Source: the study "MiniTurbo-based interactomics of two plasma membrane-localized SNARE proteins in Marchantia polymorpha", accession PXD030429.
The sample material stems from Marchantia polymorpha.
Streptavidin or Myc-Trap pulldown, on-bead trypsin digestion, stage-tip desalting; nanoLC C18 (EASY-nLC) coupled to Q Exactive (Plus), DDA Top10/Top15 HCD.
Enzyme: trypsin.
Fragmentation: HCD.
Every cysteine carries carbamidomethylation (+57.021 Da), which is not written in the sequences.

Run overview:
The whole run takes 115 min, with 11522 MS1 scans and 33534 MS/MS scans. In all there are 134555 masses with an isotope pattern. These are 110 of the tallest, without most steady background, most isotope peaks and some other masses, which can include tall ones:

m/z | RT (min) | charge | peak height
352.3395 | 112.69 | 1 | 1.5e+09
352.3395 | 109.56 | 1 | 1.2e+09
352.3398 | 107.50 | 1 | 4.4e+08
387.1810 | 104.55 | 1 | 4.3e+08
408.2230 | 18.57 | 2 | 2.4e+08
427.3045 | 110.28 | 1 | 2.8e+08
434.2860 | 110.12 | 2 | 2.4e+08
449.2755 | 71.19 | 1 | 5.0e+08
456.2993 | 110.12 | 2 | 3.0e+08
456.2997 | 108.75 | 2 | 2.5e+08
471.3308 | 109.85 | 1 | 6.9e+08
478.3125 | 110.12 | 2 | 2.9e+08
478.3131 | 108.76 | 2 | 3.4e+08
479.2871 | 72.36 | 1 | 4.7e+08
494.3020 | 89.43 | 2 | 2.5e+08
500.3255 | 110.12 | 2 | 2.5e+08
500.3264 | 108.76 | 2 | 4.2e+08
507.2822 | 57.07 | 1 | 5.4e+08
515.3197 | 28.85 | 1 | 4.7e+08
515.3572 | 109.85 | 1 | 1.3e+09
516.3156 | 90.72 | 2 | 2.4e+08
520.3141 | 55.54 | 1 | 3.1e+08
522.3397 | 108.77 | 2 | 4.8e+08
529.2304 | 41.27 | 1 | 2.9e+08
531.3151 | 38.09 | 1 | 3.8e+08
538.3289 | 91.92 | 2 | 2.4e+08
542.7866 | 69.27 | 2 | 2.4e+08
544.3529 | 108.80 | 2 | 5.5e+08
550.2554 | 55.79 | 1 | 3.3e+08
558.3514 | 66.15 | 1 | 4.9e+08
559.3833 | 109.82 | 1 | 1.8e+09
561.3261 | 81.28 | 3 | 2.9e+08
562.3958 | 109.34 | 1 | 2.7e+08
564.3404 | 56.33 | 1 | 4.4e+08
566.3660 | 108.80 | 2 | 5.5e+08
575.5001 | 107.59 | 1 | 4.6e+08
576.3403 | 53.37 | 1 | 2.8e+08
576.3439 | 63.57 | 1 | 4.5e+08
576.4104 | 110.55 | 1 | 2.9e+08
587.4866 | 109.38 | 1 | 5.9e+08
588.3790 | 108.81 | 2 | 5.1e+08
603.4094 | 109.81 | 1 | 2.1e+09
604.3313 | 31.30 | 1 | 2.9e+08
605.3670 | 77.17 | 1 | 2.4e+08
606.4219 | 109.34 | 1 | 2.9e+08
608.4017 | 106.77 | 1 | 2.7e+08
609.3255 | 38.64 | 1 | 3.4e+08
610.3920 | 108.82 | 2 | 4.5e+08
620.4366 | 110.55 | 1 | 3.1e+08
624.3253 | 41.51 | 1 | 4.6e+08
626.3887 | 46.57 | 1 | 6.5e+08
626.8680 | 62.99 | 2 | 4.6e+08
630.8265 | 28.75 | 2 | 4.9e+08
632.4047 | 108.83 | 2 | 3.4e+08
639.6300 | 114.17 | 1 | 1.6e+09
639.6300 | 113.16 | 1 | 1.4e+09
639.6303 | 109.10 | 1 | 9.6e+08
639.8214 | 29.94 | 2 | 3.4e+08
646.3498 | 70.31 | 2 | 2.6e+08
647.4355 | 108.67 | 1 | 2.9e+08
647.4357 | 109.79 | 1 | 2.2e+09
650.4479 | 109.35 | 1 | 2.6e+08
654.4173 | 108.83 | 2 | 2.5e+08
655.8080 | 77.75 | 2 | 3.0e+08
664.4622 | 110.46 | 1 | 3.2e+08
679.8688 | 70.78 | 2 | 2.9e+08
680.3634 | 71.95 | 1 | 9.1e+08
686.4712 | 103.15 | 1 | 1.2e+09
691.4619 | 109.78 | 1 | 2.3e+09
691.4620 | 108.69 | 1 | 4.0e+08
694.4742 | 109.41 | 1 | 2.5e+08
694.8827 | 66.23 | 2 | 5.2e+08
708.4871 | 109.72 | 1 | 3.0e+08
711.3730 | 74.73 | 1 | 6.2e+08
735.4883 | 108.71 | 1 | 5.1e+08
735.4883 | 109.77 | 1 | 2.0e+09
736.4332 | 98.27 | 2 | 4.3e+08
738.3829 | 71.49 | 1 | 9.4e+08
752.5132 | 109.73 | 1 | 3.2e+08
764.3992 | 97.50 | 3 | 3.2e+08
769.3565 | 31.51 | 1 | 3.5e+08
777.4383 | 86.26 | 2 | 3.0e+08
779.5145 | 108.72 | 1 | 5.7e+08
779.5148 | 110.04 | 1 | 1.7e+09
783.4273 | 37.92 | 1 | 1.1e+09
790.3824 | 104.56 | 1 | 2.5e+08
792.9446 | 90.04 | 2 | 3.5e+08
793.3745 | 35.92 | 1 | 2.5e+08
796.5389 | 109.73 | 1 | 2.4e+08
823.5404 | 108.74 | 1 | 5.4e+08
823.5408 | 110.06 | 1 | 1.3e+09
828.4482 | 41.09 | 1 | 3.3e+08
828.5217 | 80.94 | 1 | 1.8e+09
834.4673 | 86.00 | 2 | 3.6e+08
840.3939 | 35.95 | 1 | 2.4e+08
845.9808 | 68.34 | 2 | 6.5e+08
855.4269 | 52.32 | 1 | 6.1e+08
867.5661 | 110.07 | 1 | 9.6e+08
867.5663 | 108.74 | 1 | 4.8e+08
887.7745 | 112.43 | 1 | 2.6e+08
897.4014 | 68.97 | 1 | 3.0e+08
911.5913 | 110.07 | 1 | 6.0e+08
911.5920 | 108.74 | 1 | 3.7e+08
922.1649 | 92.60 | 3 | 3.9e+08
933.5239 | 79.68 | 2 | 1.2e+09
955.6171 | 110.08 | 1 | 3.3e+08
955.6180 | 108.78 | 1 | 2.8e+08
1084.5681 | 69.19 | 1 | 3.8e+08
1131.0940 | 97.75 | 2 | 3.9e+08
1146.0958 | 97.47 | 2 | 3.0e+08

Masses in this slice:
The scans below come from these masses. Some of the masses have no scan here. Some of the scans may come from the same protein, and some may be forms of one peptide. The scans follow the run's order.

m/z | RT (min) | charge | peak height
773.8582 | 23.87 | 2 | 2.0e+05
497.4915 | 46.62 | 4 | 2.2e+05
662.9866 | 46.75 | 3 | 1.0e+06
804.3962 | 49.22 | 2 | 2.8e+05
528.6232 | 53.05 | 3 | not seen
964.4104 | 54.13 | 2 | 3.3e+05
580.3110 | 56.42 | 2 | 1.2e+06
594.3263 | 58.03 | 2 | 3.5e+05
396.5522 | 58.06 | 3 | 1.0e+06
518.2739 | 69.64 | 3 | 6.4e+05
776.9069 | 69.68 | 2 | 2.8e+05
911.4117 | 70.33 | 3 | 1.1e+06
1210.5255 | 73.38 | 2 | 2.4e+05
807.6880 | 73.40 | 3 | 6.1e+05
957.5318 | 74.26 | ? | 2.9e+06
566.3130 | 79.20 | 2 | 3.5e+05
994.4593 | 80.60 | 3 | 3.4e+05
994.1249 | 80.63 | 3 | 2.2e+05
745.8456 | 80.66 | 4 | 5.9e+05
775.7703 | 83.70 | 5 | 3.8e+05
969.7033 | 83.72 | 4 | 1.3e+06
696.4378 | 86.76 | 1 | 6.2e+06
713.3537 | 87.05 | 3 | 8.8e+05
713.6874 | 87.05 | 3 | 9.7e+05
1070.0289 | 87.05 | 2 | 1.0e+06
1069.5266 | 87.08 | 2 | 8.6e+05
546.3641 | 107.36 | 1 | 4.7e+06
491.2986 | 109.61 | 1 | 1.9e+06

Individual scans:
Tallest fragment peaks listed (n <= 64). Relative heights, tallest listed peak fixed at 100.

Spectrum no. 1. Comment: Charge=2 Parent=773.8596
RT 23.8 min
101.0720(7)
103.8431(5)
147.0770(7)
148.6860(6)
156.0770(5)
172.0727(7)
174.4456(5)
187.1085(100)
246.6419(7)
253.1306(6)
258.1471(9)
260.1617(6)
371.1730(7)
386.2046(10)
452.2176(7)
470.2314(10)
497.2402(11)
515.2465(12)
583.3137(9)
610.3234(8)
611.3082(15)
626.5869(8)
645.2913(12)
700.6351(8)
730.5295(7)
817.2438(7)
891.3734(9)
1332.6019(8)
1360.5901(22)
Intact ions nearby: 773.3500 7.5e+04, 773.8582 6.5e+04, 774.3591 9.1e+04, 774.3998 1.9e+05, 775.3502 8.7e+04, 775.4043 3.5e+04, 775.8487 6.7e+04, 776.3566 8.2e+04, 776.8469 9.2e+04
Leading candidate: unidentified

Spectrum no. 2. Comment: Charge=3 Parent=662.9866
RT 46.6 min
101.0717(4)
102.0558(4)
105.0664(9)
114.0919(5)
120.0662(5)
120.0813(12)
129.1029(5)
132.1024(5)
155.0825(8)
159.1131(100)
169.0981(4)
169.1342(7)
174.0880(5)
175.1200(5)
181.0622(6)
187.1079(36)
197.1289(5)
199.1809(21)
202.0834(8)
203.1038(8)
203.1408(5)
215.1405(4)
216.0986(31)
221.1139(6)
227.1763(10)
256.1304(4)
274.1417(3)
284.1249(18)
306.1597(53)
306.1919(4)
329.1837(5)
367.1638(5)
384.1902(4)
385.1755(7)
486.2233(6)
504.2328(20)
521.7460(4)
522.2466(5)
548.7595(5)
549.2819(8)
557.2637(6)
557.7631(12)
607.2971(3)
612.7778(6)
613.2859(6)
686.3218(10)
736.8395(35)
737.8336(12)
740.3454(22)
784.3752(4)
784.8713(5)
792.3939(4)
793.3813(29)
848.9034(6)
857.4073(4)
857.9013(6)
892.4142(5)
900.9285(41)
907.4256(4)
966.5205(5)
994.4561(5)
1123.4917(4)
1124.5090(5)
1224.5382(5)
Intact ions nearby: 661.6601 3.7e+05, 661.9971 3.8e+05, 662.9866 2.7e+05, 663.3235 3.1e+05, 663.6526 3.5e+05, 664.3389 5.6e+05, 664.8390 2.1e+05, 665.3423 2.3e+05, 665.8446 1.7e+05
Leading candidate: SVSQLTFTESDKDKDMR, firm
Peak identities: 159.1131 = a2, 306.1597 = y2, 900.9285 = y15^2, 187.1079 = b2, 736.8395 = y12^2, 216.0986 = int(SQ), 793.3813 = y13^2, 120.0813 = F immonium, 686.3218 = y11^2, 549.2819 = y4, 385.1755 = b4-NH3, 848.9034 = y14-NH3^2, 857.9013 = y14^2 M+1, 612.7778 = y10^2, 1224.5382 = y10, 994.4561 = y8, 329.1837 = int(SQL), 197.1289 = int(LT-H2O), 175.1200 = y1, 784.8713 = y13-NH3^2, 892.4142 = y15-NH3^2, 102.0558 = E immonium, 215.1405 = int(LT), 784.3752 = y13-H2O^2, 792.3939 = y6, 1123.4917 = y9, 857.4073 = y14^2, 256.1304 = b3-H2O, 907.4256 = y7, 384.1902 = b4-H2O, 169.0981 = b2-H2O, 101.0717 = Q immonium, 274.1417 = b3

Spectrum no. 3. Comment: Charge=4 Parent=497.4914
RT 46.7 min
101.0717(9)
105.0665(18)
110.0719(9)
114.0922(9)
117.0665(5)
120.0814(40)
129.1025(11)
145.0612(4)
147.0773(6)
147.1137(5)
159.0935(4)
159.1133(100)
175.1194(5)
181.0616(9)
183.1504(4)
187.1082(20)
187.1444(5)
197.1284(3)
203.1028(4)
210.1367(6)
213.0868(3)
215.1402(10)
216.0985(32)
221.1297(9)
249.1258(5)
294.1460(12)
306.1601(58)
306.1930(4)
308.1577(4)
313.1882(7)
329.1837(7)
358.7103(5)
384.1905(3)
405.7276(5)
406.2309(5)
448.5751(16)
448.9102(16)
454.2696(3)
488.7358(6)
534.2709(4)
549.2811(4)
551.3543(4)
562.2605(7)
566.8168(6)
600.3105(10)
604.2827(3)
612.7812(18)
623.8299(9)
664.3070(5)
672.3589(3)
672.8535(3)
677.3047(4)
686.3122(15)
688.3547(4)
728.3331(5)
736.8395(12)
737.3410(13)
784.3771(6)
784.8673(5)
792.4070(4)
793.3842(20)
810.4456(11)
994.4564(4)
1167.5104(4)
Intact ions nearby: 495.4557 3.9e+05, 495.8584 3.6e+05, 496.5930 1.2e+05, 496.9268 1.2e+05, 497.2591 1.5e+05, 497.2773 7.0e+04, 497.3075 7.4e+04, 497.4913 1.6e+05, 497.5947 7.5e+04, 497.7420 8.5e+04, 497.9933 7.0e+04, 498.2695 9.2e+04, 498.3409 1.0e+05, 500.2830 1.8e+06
The same neutral mass as scan 2, in a different charge state and at about the same time. The peaks in common include that scan's y2, y4, y6, y8, y10^2, y11^2, y12^2 and y13^2.
Leading candidate: SVSQLTFTESDKDKDMR, firm
Peak identities: 159.1133 = a2, 306.1601 = y2, 120.0814 = F immonium, 216.0985 = int(SQ), 793.3842 = y13^2, 187.1082 = b2, 612.7812 = y10^2, 686.3122 = y11^2, 737.3410 = y12^2 M+1, 736.8395 = y12^2, 215.1402 = int(LT), 221.1297 = int(TF-CO), 101.0717 = Q immonium, 562.2605 = y9^2, 329.1837 = int(SQL), 488.7358 = y8-H2O^2, 784.3771 = y13-H2O^2, 728.3331 = y12-NH3^2, 249.1258 = int(TF), 187.1444 = int(LT-CO), 784.8673 = y13-NH3^2, 664.3070 = y5, 175.1194 = y1, 549.2811 = y4, 677.3047 = y11-H2O^2, 994.4564 = y8, 792.4070 = y6, 197.1284 = int(LT-H2O), 384.1905 = b4-H2O

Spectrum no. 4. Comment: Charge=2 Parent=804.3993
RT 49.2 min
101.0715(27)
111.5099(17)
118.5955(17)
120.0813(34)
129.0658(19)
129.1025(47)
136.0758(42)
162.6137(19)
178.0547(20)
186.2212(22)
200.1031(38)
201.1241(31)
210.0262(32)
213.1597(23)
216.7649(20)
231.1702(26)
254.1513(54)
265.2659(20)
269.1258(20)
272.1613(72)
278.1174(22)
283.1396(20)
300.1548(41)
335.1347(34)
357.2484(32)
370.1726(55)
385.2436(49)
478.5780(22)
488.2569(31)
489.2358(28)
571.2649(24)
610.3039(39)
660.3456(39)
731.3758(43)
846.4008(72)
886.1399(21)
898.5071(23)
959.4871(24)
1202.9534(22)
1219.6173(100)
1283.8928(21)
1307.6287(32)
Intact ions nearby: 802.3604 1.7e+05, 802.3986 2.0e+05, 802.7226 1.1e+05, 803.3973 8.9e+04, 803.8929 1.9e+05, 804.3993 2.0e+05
Leading candidate: AGATSPYLDATAGAQGR isolated at M+1, firm
Peak identities: 1219.6173 = y12, 846.4008 = y9, 370.1726 = b5-H2O, 731.3758 = y8, 136.0758 = Y immonium, 300.1548 = int(LDA), 610.3039 = y12^2, 660.3456 = y7, 200.1031 = b3, 488.2569 = y5, 489.2358 = int(PYLD), 101.0715 = a2, 959.4871 = y10, 283.1396 = b4-H2O, 129.0658 = b2

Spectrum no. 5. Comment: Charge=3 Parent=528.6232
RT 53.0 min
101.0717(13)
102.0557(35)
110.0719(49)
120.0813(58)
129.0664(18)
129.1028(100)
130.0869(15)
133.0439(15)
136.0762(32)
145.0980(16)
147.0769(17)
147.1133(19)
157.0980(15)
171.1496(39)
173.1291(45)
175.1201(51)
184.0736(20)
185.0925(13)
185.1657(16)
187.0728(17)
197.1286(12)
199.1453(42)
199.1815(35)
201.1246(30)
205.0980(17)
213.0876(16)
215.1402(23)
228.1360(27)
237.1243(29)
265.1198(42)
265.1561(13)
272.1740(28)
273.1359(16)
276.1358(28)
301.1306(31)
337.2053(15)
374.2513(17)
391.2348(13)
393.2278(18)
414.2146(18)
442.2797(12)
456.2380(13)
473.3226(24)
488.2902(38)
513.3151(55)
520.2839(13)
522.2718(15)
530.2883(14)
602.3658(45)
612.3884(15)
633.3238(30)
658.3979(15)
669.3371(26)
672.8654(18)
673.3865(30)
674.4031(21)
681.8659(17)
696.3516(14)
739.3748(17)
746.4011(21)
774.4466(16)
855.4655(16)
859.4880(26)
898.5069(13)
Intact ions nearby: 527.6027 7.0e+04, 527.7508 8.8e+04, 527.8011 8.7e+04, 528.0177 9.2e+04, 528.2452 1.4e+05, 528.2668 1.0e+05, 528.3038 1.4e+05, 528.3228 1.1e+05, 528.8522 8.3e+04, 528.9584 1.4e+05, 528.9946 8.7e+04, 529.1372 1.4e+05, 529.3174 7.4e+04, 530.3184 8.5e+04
Leading candidate: HYILPDATAEVAKR, firm
Peak identities: 175.1201 = y1, 110.0719 = H immonium, 602.3658 = y5, 102.0557 = E immonium, 136.0762 = Y immonium, 301.1306 = b2, 473.3226 = y4, 414.2146 = b3, 739.3748 = b6, 374.2513 = y3, 774.4466 = y7, 273.1359 = a2, 337.2053 = y6^2, 520.2839 = y10-H2O^2, 456.2380 = b8^2

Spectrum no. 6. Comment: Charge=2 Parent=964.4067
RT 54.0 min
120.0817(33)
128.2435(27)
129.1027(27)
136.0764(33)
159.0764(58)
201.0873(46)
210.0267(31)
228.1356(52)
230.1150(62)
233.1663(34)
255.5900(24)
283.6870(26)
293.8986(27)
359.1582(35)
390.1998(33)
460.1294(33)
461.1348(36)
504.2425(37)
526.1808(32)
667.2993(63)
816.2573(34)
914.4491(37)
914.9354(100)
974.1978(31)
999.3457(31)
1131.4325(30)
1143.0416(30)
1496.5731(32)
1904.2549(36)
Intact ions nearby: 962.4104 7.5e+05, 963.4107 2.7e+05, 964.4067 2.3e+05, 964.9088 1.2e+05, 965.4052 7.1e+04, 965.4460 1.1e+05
Leading candidate: SAAEYCESSYLYNDQK, good
Peak identities: 667.2993 = y5, 230.1150 = b3, 159.0764 = b2, 504.2425 = y4, 359.1582 = b4, 136.0764 = Y immonium, 390.1998 = y3, 129.1027 = y1-H2O

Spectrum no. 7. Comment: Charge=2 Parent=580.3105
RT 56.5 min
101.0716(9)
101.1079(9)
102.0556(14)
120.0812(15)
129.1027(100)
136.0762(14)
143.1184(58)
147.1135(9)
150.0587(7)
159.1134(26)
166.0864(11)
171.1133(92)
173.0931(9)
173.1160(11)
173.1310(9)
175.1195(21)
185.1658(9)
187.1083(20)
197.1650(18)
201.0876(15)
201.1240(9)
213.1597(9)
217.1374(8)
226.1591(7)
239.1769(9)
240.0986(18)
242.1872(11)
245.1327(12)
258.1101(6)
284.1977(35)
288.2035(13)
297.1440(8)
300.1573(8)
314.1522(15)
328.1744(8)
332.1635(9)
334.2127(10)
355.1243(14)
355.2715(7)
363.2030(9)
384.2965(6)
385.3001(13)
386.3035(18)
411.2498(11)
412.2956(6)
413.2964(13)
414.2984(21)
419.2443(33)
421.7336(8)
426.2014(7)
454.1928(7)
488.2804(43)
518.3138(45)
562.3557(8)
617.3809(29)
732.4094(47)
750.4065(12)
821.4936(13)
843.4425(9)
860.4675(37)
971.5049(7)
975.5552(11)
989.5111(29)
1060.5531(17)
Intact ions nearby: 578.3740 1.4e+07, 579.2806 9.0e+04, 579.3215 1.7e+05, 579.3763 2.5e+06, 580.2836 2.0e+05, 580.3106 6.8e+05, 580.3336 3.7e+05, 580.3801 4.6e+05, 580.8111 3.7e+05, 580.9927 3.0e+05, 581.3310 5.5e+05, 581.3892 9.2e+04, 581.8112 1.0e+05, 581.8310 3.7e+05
Leading candidate: VAEQDVVMLR, firm
Peak identities: 171.1133 = b2, 143.1184 = a2, 732.4094 = y6, 518.3138 = y4, 860.4675 = y7, 419.2443 = y3, 617.3809 = y5, 989.5111 = y8, 175.1195 = y1, 1060.5531 = y9, 102.0556 = E immonium, 288.2035 = y2, 843.4425 = y7-NH3, 101.0716 = Q immonium, 300.1573 = b3, 421.7336 = y7-H2O^2, 971.5049 = y8-H2O

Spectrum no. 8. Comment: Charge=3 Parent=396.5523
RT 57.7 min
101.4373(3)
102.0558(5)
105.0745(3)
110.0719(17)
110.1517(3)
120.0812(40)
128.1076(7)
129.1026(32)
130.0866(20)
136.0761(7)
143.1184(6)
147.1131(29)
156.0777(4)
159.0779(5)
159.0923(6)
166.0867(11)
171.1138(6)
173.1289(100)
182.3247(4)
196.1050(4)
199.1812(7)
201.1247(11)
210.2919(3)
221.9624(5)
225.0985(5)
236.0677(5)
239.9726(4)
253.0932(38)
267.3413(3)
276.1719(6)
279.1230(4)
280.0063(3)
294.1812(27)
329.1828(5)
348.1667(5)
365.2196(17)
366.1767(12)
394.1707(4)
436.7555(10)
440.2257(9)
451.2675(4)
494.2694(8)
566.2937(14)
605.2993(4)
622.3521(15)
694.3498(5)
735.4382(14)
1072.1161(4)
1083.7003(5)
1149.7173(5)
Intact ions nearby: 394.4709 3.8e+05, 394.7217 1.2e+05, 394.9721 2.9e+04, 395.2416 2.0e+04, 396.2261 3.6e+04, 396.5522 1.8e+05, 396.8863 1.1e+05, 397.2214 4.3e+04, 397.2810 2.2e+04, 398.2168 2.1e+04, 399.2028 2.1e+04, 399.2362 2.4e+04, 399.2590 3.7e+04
Leading candidate: SLDHLGTVAFK, firm
Peak identities: 173.1289 = a2, 120.0812 = F immonium, 253.0932 = int(DH), 129.1026 = y1-H2O, 147.1131 = y1, 294.1812 = y2, 130.0866 = y1-NH3, 365.2196 = y3, 110.0719 = H immonium, 622.3521 = y6, 735.4382 = y7, 566.2937 = b5, 366.1767 = int(LDH), 201.1247 = b2, 436.7555 = y8^2, 494.2694 = y9^2, 143.1184 = int(LG-CO), 171.1138 = int(LG), 276.1719 = y2-H2O, 329.1828 = int(GTVA), 225.0985 = int(DH-CO), 159.0779 = int(GT), 605.2993 = b6-H2O

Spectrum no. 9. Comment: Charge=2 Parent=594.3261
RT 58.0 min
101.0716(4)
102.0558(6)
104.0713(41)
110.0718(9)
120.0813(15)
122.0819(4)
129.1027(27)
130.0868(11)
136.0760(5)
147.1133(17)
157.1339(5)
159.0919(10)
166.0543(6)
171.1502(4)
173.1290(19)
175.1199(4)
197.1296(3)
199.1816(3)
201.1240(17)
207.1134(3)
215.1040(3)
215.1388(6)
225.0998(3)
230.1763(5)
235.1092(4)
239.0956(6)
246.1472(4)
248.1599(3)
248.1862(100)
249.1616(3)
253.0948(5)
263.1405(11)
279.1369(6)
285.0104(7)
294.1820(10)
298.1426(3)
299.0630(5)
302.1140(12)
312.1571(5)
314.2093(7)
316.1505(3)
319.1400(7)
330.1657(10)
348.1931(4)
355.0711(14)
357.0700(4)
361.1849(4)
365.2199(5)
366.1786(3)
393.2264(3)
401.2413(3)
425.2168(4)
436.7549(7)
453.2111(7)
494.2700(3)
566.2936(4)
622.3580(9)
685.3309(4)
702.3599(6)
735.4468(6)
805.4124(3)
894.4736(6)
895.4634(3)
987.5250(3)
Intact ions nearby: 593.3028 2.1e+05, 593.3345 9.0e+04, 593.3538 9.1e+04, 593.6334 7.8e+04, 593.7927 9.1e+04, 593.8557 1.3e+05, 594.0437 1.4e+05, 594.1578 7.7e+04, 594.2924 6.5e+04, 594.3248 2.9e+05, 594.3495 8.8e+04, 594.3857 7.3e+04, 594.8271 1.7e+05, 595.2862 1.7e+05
Same neutral mass as scan 8, in a different charge state and at about the same time. Recurring here: that scan's b5, y1, y2, y3, y6, y7, y8^2 and y9^2.
Leading candidate: SLDHLGTVAFK, firm
Peak identities: 129.1027 = y1-H2O, 173.1290 = a2, 201.1240 = b2, 147.1133 = y1, 120.0813 = F immonium, 130.0868 = y1-NH3, 294.1820 = y2, 622.3580 = y6, 110.0718 = H immonium, 436.7549 = y8^2, 453.2111 = b4, 735.4468 = y7, 894.4736 = b9, 365.2199 = y3, 566.2936 = b5, 348.1931 = y3-NH3, 425.2168 = a4, 494.2700 = y9^2, 316.1505 = b3, 366.1786 = int(LDH), 987.5250 = y9, 298.1426 = b3-H2O

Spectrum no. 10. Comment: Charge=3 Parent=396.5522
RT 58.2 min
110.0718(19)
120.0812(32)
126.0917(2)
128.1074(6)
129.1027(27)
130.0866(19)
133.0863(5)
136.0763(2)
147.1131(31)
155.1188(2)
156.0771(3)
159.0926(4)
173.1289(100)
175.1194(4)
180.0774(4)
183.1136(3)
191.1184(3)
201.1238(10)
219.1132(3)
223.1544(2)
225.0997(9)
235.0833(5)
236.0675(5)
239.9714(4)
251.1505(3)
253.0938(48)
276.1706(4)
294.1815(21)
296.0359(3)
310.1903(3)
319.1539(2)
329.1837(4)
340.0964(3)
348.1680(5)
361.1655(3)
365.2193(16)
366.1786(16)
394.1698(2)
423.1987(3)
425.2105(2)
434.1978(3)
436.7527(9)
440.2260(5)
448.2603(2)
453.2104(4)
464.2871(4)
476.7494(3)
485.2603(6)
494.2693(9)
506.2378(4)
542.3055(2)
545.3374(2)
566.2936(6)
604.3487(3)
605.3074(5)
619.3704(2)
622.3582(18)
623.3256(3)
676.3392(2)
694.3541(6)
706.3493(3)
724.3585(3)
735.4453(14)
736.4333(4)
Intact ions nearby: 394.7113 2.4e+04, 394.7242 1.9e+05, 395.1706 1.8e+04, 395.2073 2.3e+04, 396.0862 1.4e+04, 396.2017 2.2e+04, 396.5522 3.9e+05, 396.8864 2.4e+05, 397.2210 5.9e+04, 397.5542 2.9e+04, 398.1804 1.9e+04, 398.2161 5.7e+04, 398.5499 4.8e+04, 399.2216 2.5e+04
The same precursor as scan 8. Recurring here: that scan's b5, y1, y2, y3, y6, y7, y8^2 and y9^2.
Leading candidate: SLDHLGTVAFK, firm
Peak identities: 173.1289 = a2, 253.0938 = int(DH), 120.0812 = F immonium, 147.1131 = y1, 129.1027 = y1-H2O, 294.1815 = y2, 130.0866 = y1-NH3, 110.0718 = H immonium, 622.3582 = y6, 365.2193 = y3, 366.1786 = int(LDH), 735.4453 = y7, 201.1238 = b2, 494.2693 = y9^2, 225.0997 = int(DH-CO), 436.7527 = y8^2, 485.2603 = y9-H2O^2, 566.2936 = b5, 605.3074 = b6-H2O, 453.2104 = b4, 276.1706 = y2-H2O, 464.2871 = y4, 329.1837 = int(GTVA), 191.1184 = int(AF-CO), 251.1505 = int(HL), 423.1987 = int(DHLG), 604.3487 = y6-H2O, 706.3493 = b7-H2O, 219.1132 = int(AF), 183.1136 = y3^2, 724.3585 = b7, 223.1544 = int(HL-CO)

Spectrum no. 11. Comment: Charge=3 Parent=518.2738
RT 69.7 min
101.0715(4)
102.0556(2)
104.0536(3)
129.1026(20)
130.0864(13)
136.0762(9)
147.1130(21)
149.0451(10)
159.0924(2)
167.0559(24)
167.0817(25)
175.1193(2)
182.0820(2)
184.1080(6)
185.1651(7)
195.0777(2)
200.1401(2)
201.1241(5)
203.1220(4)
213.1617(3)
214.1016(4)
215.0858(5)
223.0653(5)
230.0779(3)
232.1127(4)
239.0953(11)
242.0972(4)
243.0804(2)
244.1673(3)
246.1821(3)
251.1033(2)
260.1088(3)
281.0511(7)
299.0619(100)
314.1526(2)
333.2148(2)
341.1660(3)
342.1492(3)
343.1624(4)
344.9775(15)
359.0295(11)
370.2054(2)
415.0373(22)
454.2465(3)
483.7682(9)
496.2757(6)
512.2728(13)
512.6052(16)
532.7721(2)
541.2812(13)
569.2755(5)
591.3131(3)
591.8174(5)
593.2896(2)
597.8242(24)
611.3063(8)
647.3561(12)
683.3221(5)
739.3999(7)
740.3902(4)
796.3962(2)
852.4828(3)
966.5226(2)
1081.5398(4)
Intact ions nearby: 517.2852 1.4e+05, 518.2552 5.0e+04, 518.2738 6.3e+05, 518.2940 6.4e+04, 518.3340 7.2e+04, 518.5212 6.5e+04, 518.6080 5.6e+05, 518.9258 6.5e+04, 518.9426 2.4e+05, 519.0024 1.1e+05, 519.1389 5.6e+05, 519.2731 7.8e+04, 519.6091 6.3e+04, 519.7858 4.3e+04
Leading candidate: QMVLDNLKDYSVK, firm
Peak identities: 597.8242 = y10^2, 147.1130 = y1, 129.1026 = y1-H2O, 512.6052 = parent-NH3^3, 541.2812 = y9^2, 512.2728 = parent-H2O^3, 130.0864 = y1-NH3, 647.3561 = y11^2, 136.0762 = Y immonium, 483.7682 = y8^2, 611.3063 = y5, 739.3999 = y6, 496.2757 = y4, 683.3221 = b6-H2O, 569.2755 = b5-H2O, 101.0715 = a1, 343.1624 = int(LDN), 232.1127 = a2, 242.0972 = b2-H2O, 1081.5398 = y9, 246.1821 = y2, 104.0536 = M immonium, 341.1660 = b3-H2O, 852.4828 = y7, 454.2465 = b4-H2O, 342.1492 = b3-NH3, 260.1088 = b2, 593.2896 = y5-H2O, 333.2148 = y3, 966.5226 = y8, 532.7721 = y9-NH3^2, 796.3962 = b7-H2O, 243.0804 = b2-NH3, 370.2054 = y6^2

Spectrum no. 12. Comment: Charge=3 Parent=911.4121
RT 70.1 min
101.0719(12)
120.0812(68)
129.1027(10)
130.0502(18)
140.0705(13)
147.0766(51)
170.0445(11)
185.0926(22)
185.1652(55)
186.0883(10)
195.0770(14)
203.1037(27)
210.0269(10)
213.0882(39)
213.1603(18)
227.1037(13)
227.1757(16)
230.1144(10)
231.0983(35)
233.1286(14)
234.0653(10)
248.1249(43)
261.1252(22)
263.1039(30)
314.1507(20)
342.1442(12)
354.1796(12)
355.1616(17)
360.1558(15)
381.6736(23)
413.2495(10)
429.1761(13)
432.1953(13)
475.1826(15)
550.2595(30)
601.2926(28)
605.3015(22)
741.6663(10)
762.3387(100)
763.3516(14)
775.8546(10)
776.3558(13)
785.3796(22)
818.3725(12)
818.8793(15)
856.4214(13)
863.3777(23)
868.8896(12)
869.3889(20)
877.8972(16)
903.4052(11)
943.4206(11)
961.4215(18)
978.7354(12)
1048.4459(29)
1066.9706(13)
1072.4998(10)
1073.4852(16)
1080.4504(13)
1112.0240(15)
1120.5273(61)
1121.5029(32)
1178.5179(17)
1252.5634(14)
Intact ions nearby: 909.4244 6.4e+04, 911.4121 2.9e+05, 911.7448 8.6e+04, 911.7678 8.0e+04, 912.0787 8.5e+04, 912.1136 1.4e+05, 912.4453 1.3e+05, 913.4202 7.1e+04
Leading candidate: ETFDPEQIHPFQSQGQTPDGSSGSR, good
Peak identities: 762.3387 = y8, 120.0812 = F immonium, 1120.5273 = y21^2, 213.0882 = b2-H2O, 231.0983 = b2, 263.1039 = int(FD), 550.2595 = y6, 203.1037 = a2, 381.6736 = y8^2, 863.3777 = y9, 605.3015 = int(PEQIH), 355.1616 = int(PEQ), 877.8972 = y17-H2O^2, 818.8793 = y16^2 M+1, 475.1826 = b4-H2O, 360.1558 = b3-H2O, 227.1037 = int(PE), 432.1953 = y9^2, 101.0719 = Q immonium, 818.3725 = y16^2, 230.1144 = int(QT), 186.0883 = int(QG)

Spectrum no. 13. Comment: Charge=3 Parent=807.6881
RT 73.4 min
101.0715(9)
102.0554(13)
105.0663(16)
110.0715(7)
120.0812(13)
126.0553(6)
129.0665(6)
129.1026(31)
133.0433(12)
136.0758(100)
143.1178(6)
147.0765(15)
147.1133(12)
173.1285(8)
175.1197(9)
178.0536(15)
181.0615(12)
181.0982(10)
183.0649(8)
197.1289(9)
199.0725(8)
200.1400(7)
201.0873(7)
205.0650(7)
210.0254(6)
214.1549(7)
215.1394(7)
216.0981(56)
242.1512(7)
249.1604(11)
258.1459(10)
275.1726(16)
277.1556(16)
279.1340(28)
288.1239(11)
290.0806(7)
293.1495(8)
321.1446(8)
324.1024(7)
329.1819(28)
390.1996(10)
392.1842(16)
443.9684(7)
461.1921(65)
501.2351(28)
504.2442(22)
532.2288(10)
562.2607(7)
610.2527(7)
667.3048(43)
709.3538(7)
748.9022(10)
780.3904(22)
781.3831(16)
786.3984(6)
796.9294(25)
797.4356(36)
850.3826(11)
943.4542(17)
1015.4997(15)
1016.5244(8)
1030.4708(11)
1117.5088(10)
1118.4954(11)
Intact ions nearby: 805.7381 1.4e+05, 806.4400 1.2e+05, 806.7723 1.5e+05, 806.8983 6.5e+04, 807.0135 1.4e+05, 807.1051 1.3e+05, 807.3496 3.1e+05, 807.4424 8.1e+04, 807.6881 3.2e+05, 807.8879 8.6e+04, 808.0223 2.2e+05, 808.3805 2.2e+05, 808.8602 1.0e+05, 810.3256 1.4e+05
Leading candidate: SQLYSAAEYCESSYLYNDQK isolated at M+2, firm
Peak identities: 136.0758 = Y immonium, 216.0981 = b2, 667.3048 = y5, 129.1026 = y1-H2O, 329.1819 = b3, 504.2442 = y4, 780.3904 = y6, 943.4542 = y7, 275.1726 = y2, 102.0554 = E immonium, 133.0433 = C(cam) immonium, 147.1133 = y1, 258.1459 = y2-NH3, 390.1996 = y3, 1117.5088 = y9, 101.0715 = Q immonium, 199.0725 = b2-NH3

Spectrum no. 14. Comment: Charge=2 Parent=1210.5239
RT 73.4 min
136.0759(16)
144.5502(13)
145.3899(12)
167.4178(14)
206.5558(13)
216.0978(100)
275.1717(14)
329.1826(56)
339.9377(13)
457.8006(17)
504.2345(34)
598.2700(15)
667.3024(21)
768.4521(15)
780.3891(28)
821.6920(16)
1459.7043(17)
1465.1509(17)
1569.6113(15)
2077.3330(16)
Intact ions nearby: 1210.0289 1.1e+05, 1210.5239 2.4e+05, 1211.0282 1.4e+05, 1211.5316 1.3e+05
Leading candidate: SQLYSAAEYCESSYLYNDQK isolated at M+1, good
Peak identities: 216.0978 = b2, 329.1826 = b3, 780.3891 = y6, 667.3024 = y5, 136.0759 = Y immonium, 275.1717 = y2

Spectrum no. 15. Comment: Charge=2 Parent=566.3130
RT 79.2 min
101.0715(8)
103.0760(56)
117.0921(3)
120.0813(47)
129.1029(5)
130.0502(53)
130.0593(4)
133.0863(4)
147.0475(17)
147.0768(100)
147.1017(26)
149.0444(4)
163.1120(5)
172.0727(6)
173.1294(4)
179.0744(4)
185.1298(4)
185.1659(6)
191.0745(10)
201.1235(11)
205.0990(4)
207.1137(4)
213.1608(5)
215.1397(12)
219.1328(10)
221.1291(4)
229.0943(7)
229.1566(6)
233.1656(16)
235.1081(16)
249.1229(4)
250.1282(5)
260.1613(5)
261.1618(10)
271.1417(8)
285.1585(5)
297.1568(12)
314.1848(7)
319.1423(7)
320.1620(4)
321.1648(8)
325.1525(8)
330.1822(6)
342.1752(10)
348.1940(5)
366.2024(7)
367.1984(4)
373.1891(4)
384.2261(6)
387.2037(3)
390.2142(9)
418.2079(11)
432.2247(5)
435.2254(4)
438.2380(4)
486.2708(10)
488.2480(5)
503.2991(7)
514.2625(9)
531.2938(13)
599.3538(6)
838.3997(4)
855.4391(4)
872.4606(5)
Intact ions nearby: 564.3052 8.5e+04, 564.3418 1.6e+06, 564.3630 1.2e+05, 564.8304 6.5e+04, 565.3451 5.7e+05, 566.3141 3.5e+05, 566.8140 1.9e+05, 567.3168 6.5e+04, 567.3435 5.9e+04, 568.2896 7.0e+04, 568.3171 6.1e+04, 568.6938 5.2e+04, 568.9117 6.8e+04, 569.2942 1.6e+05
Leading candidate: IFGNVIGNGLQ, firm
Peak identities: 147.0768 = y1, 130.0502 = y1-NH3, 120.0813 = F immonium, 233.1656 = a2, 531.2938 = b5, 418.2079 = int(FGNV), 342.1752 = int(IGNG), 261.1618 = b2, 514.2625 = b5-NH3, 271.1417 = int(GNV), 101.0715 = Q immonium, 503.2991 = a5, 319.1423 = int(FGN), 229.0943 = int(GNG), 384.2261 = int(GNVI), 260.1613 = y2, 432.2247 = b4, 872.4606 = b9, 285.1585 = int(IGN), 488.2480 = y5, 855.4391 = b9-NH3

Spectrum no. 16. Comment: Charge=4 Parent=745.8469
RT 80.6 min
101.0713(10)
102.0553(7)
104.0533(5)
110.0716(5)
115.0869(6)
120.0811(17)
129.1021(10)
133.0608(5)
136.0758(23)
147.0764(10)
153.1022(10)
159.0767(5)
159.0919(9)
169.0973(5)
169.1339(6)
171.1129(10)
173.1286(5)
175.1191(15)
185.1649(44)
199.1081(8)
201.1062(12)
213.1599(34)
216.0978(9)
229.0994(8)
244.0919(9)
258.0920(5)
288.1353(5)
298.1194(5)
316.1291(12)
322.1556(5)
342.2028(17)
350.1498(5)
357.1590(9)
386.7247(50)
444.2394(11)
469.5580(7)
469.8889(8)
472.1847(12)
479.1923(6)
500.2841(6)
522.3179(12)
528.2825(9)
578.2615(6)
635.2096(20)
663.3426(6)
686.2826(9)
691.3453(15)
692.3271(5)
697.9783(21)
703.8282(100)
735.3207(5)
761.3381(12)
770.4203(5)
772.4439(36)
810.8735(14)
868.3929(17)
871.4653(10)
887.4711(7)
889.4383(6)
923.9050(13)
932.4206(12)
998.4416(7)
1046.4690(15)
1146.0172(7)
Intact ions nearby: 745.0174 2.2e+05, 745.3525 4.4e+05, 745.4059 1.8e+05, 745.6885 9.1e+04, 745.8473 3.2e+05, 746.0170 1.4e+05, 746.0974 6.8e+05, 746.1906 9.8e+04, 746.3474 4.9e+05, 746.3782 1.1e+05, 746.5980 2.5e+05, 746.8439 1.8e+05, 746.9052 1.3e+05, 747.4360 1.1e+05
Leading candidate: IVEWYPTPMQDVDPCFDDPSEKRR, firm
Peak identities: 703.8282 = y11^2, 386.7247 = y6^2, 185.1649 = a2, 772.4439 = y6, 213.1599 = b2, 136.0758 = Y immonium, 697.9783 = y17^3, 635.2096 = int(PCFDD), 120.0811 = F immonium, 342.2028 = b3, 868.3929 = y14^2, 175.1191 = y1, 691.3453 = b5, 1046.4690 = y17^2, 810.8735 = y13^2, 923.9050 = y15-NH3^2, 201.1062 = int(PM-CO), 761.3381 = y12^2, 316.1291 = int(EW), 472.1847 = int(PMQD), 932.4206 = y15^2, 444.2394 = y7^2, 171.1129 = int(PT-CO), 101.0713 = Q immonium, 357.1590 = int(PMQ), 159.0919 = W immonium, 528.2825 = b4, 686.2826 = int(PMQDVD), 244.0919 = int(QD), 216.0978 = int(QD-CO), 229.0994 = int(PM), 199.1081 = int(PT), 469.8889 = y11^3 M+1, 469.5580 = y11^3, 102.0553 = E immonium, 887.4711 = y7, 500.2841 = a4, 889.4383 = b7, 479.1923 = int(EWY), 578.2615 = int(VEWY), 322.1556 = int(WY-CO), 288.1353 = int(EW-CO), 298.1194 = int(EW-H2O), 258.0920 = int(PC), 104.0533 = M immonium, 350.1498 = int(WY)

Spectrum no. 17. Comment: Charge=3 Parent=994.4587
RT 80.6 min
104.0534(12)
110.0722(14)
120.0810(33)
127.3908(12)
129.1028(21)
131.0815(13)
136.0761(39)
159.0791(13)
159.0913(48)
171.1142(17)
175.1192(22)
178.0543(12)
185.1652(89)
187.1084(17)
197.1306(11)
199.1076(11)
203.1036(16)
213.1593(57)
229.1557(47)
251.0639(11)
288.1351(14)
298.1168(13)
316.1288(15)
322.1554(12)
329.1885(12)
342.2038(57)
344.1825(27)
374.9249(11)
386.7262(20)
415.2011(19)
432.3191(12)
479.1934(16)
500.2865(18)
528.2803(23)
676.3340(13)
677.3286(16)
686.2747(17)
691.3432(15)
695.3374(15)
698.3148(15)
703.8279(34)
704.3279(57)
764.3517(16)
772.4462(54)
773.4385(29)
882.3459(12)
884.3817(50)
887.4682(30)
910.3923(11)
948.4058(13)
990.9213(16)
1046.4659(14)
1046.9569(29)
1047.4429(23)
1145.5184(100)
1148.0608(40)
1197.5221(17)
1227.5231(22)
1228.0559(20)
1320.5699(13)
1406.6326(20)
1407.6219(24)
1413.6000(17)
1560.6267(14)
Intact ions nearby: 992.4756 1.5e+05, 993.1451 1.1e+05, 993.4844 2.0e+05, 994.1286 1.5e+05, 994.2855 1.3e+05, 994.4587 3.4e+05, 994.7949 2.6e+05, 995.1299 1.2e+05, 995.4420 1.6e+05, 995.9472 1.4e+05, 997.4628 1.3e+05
Leading candidate: IVEWYPTPMQDVDPCFDDPSEKRR isolated at M+1, good
Peak identities: 1145.5184 = y19^2, 185.1652 = a2, 342.2038 = b3, 213.1593 = b2, 704.3279 = y11^2 M+1, 772.4462 = y6, 159.0913 = W immonium, 136.0761 = Y immonium, 703.8279 = y11^2, 120.0810 = F immonium, 887.4682 = y7, 528.2803 = b4, 175.1192 = y1, 1406.6326 = y11, 386.7262 = y6^2, 415.2011 = int(VEW), 500.2865 = a4, 171.1142 = int(PT-CO), 479.1934 = int(EWY), 316.1288 = int(EW), 691.3432 = b5, 1046.4659 = y17^2, 288.1351 = int(EW-CO), 298.1168 = int(EW-H2O), 104.0534 = M immonium, 329.1885 = y5-H2O^2, 199.1076 = int(PT)

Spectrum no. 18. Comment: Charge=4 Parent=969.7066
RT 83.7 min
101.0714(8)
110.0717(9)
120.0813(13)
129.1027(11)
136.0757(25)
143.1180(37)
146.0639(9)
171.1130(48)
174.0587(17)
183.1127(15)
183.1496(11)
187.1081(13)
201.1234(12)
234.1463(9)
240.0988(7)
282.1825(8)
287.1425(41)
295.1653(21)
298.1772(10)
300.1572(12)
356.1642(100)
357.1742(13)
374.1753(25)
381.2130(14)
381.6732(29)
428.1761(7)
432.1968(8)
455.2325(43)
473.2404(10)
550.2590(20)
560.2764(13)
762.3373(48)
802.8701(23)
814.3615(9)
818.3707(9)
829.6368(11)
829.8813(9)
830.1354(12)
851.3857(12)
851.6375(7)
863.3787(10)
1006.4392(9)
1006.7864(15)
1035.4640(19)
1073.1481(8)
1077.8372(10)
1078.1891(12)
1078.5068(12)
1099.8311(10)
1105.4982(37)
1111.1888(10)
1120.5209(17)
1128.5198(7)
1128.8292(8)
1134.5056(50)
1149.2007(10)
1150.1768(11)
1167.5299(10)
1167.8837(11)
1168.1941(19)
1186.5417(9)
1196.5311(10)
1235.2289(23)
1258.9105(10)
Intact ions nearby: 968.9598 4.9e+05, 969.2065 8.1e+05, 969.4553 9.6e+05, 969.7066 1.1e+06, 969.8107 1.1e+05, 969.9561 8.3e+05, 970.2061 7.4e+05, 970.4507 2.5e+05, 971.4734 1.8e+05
Leading candidate: VAEQ(+0.98)DVVMLRETFDPEQIHPFQSQGQTPDGSSGSR isolated at M+2, fair or VAEQDVVMLRETFDPEQIHPFQSQGQTPDGSSGSR isolated at M+3, speculative
Peak identities (top candidate): 762.3373 = y8, 171.1130 = b2, 143.1180 = a2, 381.6732 = y8^2, 1235.2289 = y33^3, 550.2590 = y6, 1120.5209 = y21^2, 120.0813 = F immonium, 300.1572 = b3, 1258.9105 = y34^3, 1149.2007 = y31^3, 1077.8372 = y29^3, 863.3787 = y9, 818.3707 = y16^2, 110.0717 = H immonium, 101.0714 = Q immonium, 432.1968 = y9^2

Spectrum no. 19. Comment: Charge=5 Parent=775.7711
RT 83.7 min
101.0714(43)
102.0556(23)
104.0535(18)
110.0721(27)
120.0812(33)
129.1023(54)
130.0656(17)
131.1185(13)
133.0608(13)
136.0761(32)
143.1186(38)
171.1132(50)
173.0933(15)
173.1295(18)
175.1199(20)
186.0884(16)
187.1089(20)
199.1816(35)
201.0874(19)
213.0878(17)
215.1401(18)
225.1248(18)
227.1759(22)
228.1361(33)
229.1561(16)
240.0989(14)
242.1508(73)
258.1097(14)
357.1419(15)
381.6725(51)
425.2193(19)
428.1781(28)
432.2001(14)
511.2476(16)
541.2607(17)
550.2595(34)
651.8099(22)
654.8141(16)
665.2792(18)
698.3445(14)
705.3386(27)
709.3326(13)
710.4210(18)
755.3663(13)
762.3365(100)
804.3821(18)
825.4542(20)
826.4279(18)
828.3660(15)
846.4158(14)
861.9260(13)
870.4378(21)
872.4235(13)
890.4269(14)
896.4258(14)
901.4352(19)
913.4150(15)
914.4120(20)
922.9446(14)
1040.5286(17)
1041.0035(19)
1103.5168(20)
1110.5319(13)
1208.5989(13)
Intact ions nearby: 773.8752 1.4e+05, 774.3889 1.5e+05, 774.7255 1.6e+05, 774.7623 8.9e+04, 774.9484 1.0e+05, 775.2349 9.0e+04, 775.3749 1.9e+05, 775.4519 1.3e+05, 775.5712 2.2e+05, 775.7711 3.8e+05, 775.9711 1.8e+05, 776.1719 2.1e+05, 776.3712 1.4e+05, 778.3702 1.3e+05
Leading candidate: VAEQDVVMLRETFDPEQIHPFQSQGQTPDGSSGSR isolated at M+2, tentative
Peak identities: 762.3365 = y8, 381.6725 = y8^2, 171.1132 = b2, 101.0714 = Q immonium, 143.1186 = a2, 550.2595 = y6, 120.0812 = F immonium, 110.0721 = H immonium, 102.0556 = E immonium, 175.1199 = y1, 104.0535 = M immonium, 665.2792 = y7, 357.1419 = int(PDGS), 432.2001 = y9^2, 1110.5319 = b19-H2O^2, 872.4235 = b8

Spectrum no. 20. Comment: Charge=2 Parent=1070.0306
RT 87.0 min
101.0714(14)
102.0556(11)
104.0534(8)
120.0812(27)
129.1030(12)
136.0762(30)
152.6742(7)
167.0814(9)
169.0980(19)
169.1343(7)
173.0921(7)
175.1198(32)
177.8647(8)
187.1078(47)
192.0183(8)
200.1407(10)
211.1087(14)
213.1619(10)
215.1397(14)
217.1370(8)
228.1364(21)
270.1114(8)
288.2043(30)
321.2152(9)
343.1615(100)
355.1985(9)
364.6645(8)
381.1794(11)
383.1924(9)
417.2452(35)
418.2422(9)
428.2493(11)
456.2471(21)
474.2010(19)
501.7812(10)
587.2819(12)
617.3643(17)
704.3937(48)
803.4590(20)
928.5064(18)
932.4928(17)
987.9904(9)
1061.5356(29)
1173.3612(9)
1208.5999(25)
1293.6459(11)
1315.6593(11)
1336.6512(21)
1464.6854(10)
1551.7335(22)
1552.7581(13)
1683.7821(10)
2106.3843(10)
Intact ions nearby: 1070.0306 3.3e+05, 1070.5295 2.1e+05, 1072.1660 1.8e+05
Leading candidate: LNDLMSQQFEEVSSIEIR isolated at M+1, fair or LNDLMSQ(+0.98)QFEEVSSIEIR, speculative
Peak identities (top candidate): 343.1615 = b3, 704.3937 = y6, 187.1078 = int(VS), 417.2452 = y3, 175.1198 = y1, 288.2043 = y2, 1061.5356 = y9, 120.0812 = F immonium, 1208.5999 = y10, 456.2471 = b4, 1336.6512 = y11, 228.1364 = b2, 803.4590 = y7, 474.2010 = int(NDLM), 169.0980 = int(VS-H2O), 617.3643 = y5, 932.4928 = y8, 211.1087 = b2-NH3, 101.0714 = Q immonium, 587.2819 = b5, 102.0556 = E immonium, 428.2493 = a4, 200.1407 = a2, 104.0534 = M immonium

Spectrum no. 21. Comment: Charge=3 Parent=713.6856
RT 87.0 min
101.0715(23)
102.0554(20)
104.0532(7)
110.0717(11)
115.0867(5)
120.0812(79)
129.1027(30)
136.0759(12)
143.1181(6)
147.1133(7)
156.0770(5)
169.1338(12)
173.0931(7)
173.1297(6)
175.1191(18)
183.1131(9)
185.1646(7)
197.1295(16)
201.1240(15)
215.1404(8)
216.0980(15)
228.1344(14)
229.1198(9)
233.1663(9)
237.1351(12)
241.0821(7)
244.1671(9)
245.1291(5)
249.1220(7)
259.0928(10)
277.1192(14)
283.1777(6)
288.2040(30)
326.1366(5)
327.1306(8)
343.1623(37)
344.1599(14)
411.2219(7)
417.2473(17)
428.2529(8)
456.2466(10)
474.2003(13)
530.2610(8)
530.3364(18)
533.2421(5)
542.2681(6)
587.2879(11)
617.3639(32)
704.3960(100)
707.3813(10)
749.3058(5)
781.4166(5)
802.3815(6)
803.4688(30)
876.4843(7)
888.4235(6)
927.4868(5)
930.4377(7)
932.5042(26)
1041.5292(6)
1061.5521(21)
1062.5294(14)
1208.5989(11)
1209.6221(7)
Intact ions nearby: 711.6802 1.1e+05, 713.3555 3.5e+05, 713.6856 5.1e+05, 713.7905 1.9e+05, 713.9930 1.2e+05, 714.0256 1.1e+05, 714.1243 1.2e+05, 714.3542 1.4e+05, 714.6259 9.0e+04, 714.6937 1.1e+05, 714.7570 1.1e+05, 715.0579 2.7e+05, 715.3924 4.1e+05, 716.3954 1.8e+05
Leading candidate: LNDLMSQQFEEVSSIEIR isolated at M+1, firm
Peak identities: 704.3960 = y6, 120.0812 = F immonium, 343.1623 = b3, 617.3639 = y5, 288.2040 = y2, 803.4688 = y7, 932.5042 = y8, 101.0715 = Q immonium, 1061.5521 = y9, 102.0554 = E immonium, 530.3364 = y4, 175.1191 = y1, 417.2473 = y3, 216.0980 = int(SQ), 201.1240 = int(SI), 344.1599 = int(SQQ), 277.1192 = int(FE), 228.1344 = b2, 474.2003 = int(NDLM), 587.2879 = b5, 456.2466 = b4, 259.0928 = int(EE), 229.1198 = int(DL), 183.1131 = int(SI-H2O), 428.2529 = a4, 930.4377 = b8, 249.1220 = int(FE-CO), 241.0821 = int(EE-H2O), 104.0532 = M immonium, 173.1297 = int(SI-CO), 802.3815 = b7, 326.1366 = b3-NH3

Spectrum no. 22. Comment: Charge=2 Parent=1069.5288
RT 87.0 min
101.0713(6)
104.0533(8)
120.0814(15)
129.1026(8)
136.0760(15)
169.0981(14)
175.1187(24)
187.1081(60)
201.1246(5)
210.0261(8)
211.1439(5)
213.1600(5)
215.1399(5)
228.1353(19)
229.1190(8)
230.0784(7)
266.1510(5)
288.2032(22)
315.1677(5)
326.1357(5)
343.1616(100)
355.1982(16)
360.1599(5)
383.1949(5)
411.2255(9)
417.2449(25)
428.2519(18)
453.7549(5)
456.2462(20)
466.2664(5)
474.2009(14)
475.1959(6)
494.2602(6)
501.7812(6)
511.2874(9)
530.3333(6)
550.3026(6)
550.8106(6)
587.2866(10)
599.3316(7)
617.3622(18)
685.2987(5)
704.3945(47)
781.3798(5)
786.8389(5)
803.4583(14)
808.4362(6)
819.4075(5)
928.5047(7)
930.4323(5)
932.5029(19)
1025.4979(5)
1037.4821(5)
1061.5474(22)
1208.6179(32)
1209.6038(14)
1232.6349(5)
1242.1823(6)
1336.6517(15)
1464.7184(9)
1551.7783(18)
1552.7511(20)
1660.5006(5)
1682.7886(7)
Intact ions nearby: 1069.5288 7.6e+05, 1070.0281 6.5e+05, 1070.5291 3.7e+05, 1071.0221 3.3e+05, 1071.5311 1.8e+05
Leading candidate: LNDLMSQQFEEVSSIEIR, firm
Peak identities: 343.1616 = b3, 187.1081 = int(VS), 704.3945 = y6, 1208.6179 = y10, 417.2449 = y3, 175.1187 = y1, 1061.5474 = y9, 288.2032 = y2, 456.2462 = b4, 932.5029 = y8, 228.1353 = b2, 1551.7783 = y13, 617.3622 = y5, 428.2519 = a4, 120.0814 = F immonium, 169.0981 = int(VS-H2O), 474.2009 = int(NDLM), 803.4583 = y7, 587.2866 = b5, 1464.7184 = y12, 229.1190 = int(DL), 104.0533 = M immonium, 1682.7886 = y14, 230.0784 = int(ND), 475.1959 = int(MSQQ), 101.0713 = Q immonium, 530.3333 = y4, 326.1357 = b3-NH3, 930.4323 = b8, 315.1677 = a3, 360.1599 = int(DLM), 201.1246 = int(SI)

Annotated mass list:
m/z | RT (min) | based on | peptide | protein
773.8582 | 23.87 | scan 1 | unknown | -
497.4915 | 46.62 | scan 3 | SVSQLTFTESDKDKDMR | Uncharacterized protein (A0A176VLT6)
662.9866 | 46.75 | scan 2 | SVSQLTFTESDKDKDMR | Uncharacterized protein (A0A176VLT6)
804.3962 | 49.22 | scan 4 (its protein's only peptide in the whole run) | AGATSPYLDATAGAQGR isolated at M+1 | Arogenate dehydratase (A0A176VSX7) (rests on one peptide)
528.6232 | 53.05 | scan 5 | HYILPDATAEVAKR | Uncharacterized protein (A0A176VLT6)
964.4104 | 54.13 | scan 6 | SAAEYCESSYLYNDQK | Uncharacterized protein (A0A176VLT6)
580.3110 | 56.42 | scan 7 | VAEQDVVMLR | Uncharacterized protein (A0A176VLT6)
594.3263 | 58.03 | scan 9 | SLDHLGTVAFK | Uncharacterized protein (A0A176VLT6)
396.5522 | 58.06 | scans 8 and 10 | SLDHLGTVAFK | Uncharacterized protein (A0A176VLT6)
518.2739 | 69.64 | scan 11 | QMVLDNLKDYSVK | Uncharacterized protein (A0A176VLT6)
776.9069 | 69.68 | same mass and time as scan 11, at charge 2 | QMVLDNLKDYSVK | Uncharacterized protein (A0A176VLT6)
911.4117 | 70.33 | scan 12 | ETFDPEQIHPFQSQGQTPDGSSGSR | Uncharacterized protein (A0A176VLT6)
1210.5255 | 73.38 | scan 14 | SQLYSAAEYCESSYLYNDQK isolated at M+1 | Uncharacterized protein (A0A176VLT6)
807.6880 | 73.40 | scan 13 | SQLYSAAEYCESSYLYNDQK isolated at M+2 | Uncharacterized protein (A0A176VLT6)
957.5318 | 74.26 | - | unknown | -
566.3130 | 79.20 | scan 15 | IFGNVIGNGLQ | Small ribosomal subunit protein mS33 (A0A176W9V7)
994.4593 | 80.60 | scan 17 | IVEWYPTPMQDVDPCFDDPSEKRR isolated at M+1 | Small ribosomal subunit protein mS33 (A0A176W9V7)
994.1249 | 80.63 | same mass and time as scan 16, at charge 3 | IVEWYPTPMQDVDPCFDDPSEKRR | Small ribosomal subunit protein mS33 (A0A176W9V7)
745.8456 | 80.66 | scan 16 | IVEWYPTPMQDVDPCFDDPSEKRR | Small ribosomal subunit protein mS33 (A0A176W9V7)
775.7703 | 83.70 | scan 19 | VAEQDVVMLRETFDPEQIHPFQSQGQTPDGSSGSR isolated at M+2 (uncertain) | Uncharacterized protein (A0A176VLT6), if the peptide is right
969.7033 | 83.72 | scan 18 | VAEQ(+0.98)DVVMLRETFDPEQIHPFQSQGQTPDGSSGSR isolated at M+2 (uncertain) | Uncharacterized protein (A0A176VLT6)
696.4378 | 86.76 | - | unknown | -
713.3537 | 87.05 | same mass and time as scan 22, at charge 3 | LNDLMSQQFEEVSSIEIR | Uncharacterized protein (A0A176VLT6)
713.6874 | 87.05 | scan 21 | LNDLMSQQFEEVSSIEIR isolated at M+1 | Uncharacterized protein (A0A176VLT6)
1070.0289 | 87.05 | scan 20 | LNDLMSQQFEEVSSIEIR isolated at M+1 (uncertain) | Uncharacterized protein (A0A176VLT6)
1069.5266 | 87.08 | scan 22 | LNDLMSQQFEEVSSIEIR | Uncharacterized protein (A0A176VLT6)
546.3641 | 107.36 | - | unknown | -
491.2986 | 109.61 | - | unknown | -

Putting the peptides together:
- Scans 2, 3, 5, 6, 7, 8, 9, 10, 11, 12, 13, 14, 18, 20, 21 and 22: 10 peptides of Uncharacterized protein (AXG93_868s1300, A0A176VLT6). These scans cover residues 46-78, 83-111, 146-194 and 319-335 of its 477 residues. Scan 19 may belong here too.
- Scans 15, 16 and 17: 2 peptides of Small ribosomal subunit protein mS33 (AXG93_1862s1120, A0A176W9V7). These scans cover residues 12-22 and 37-60 of its 138 residues.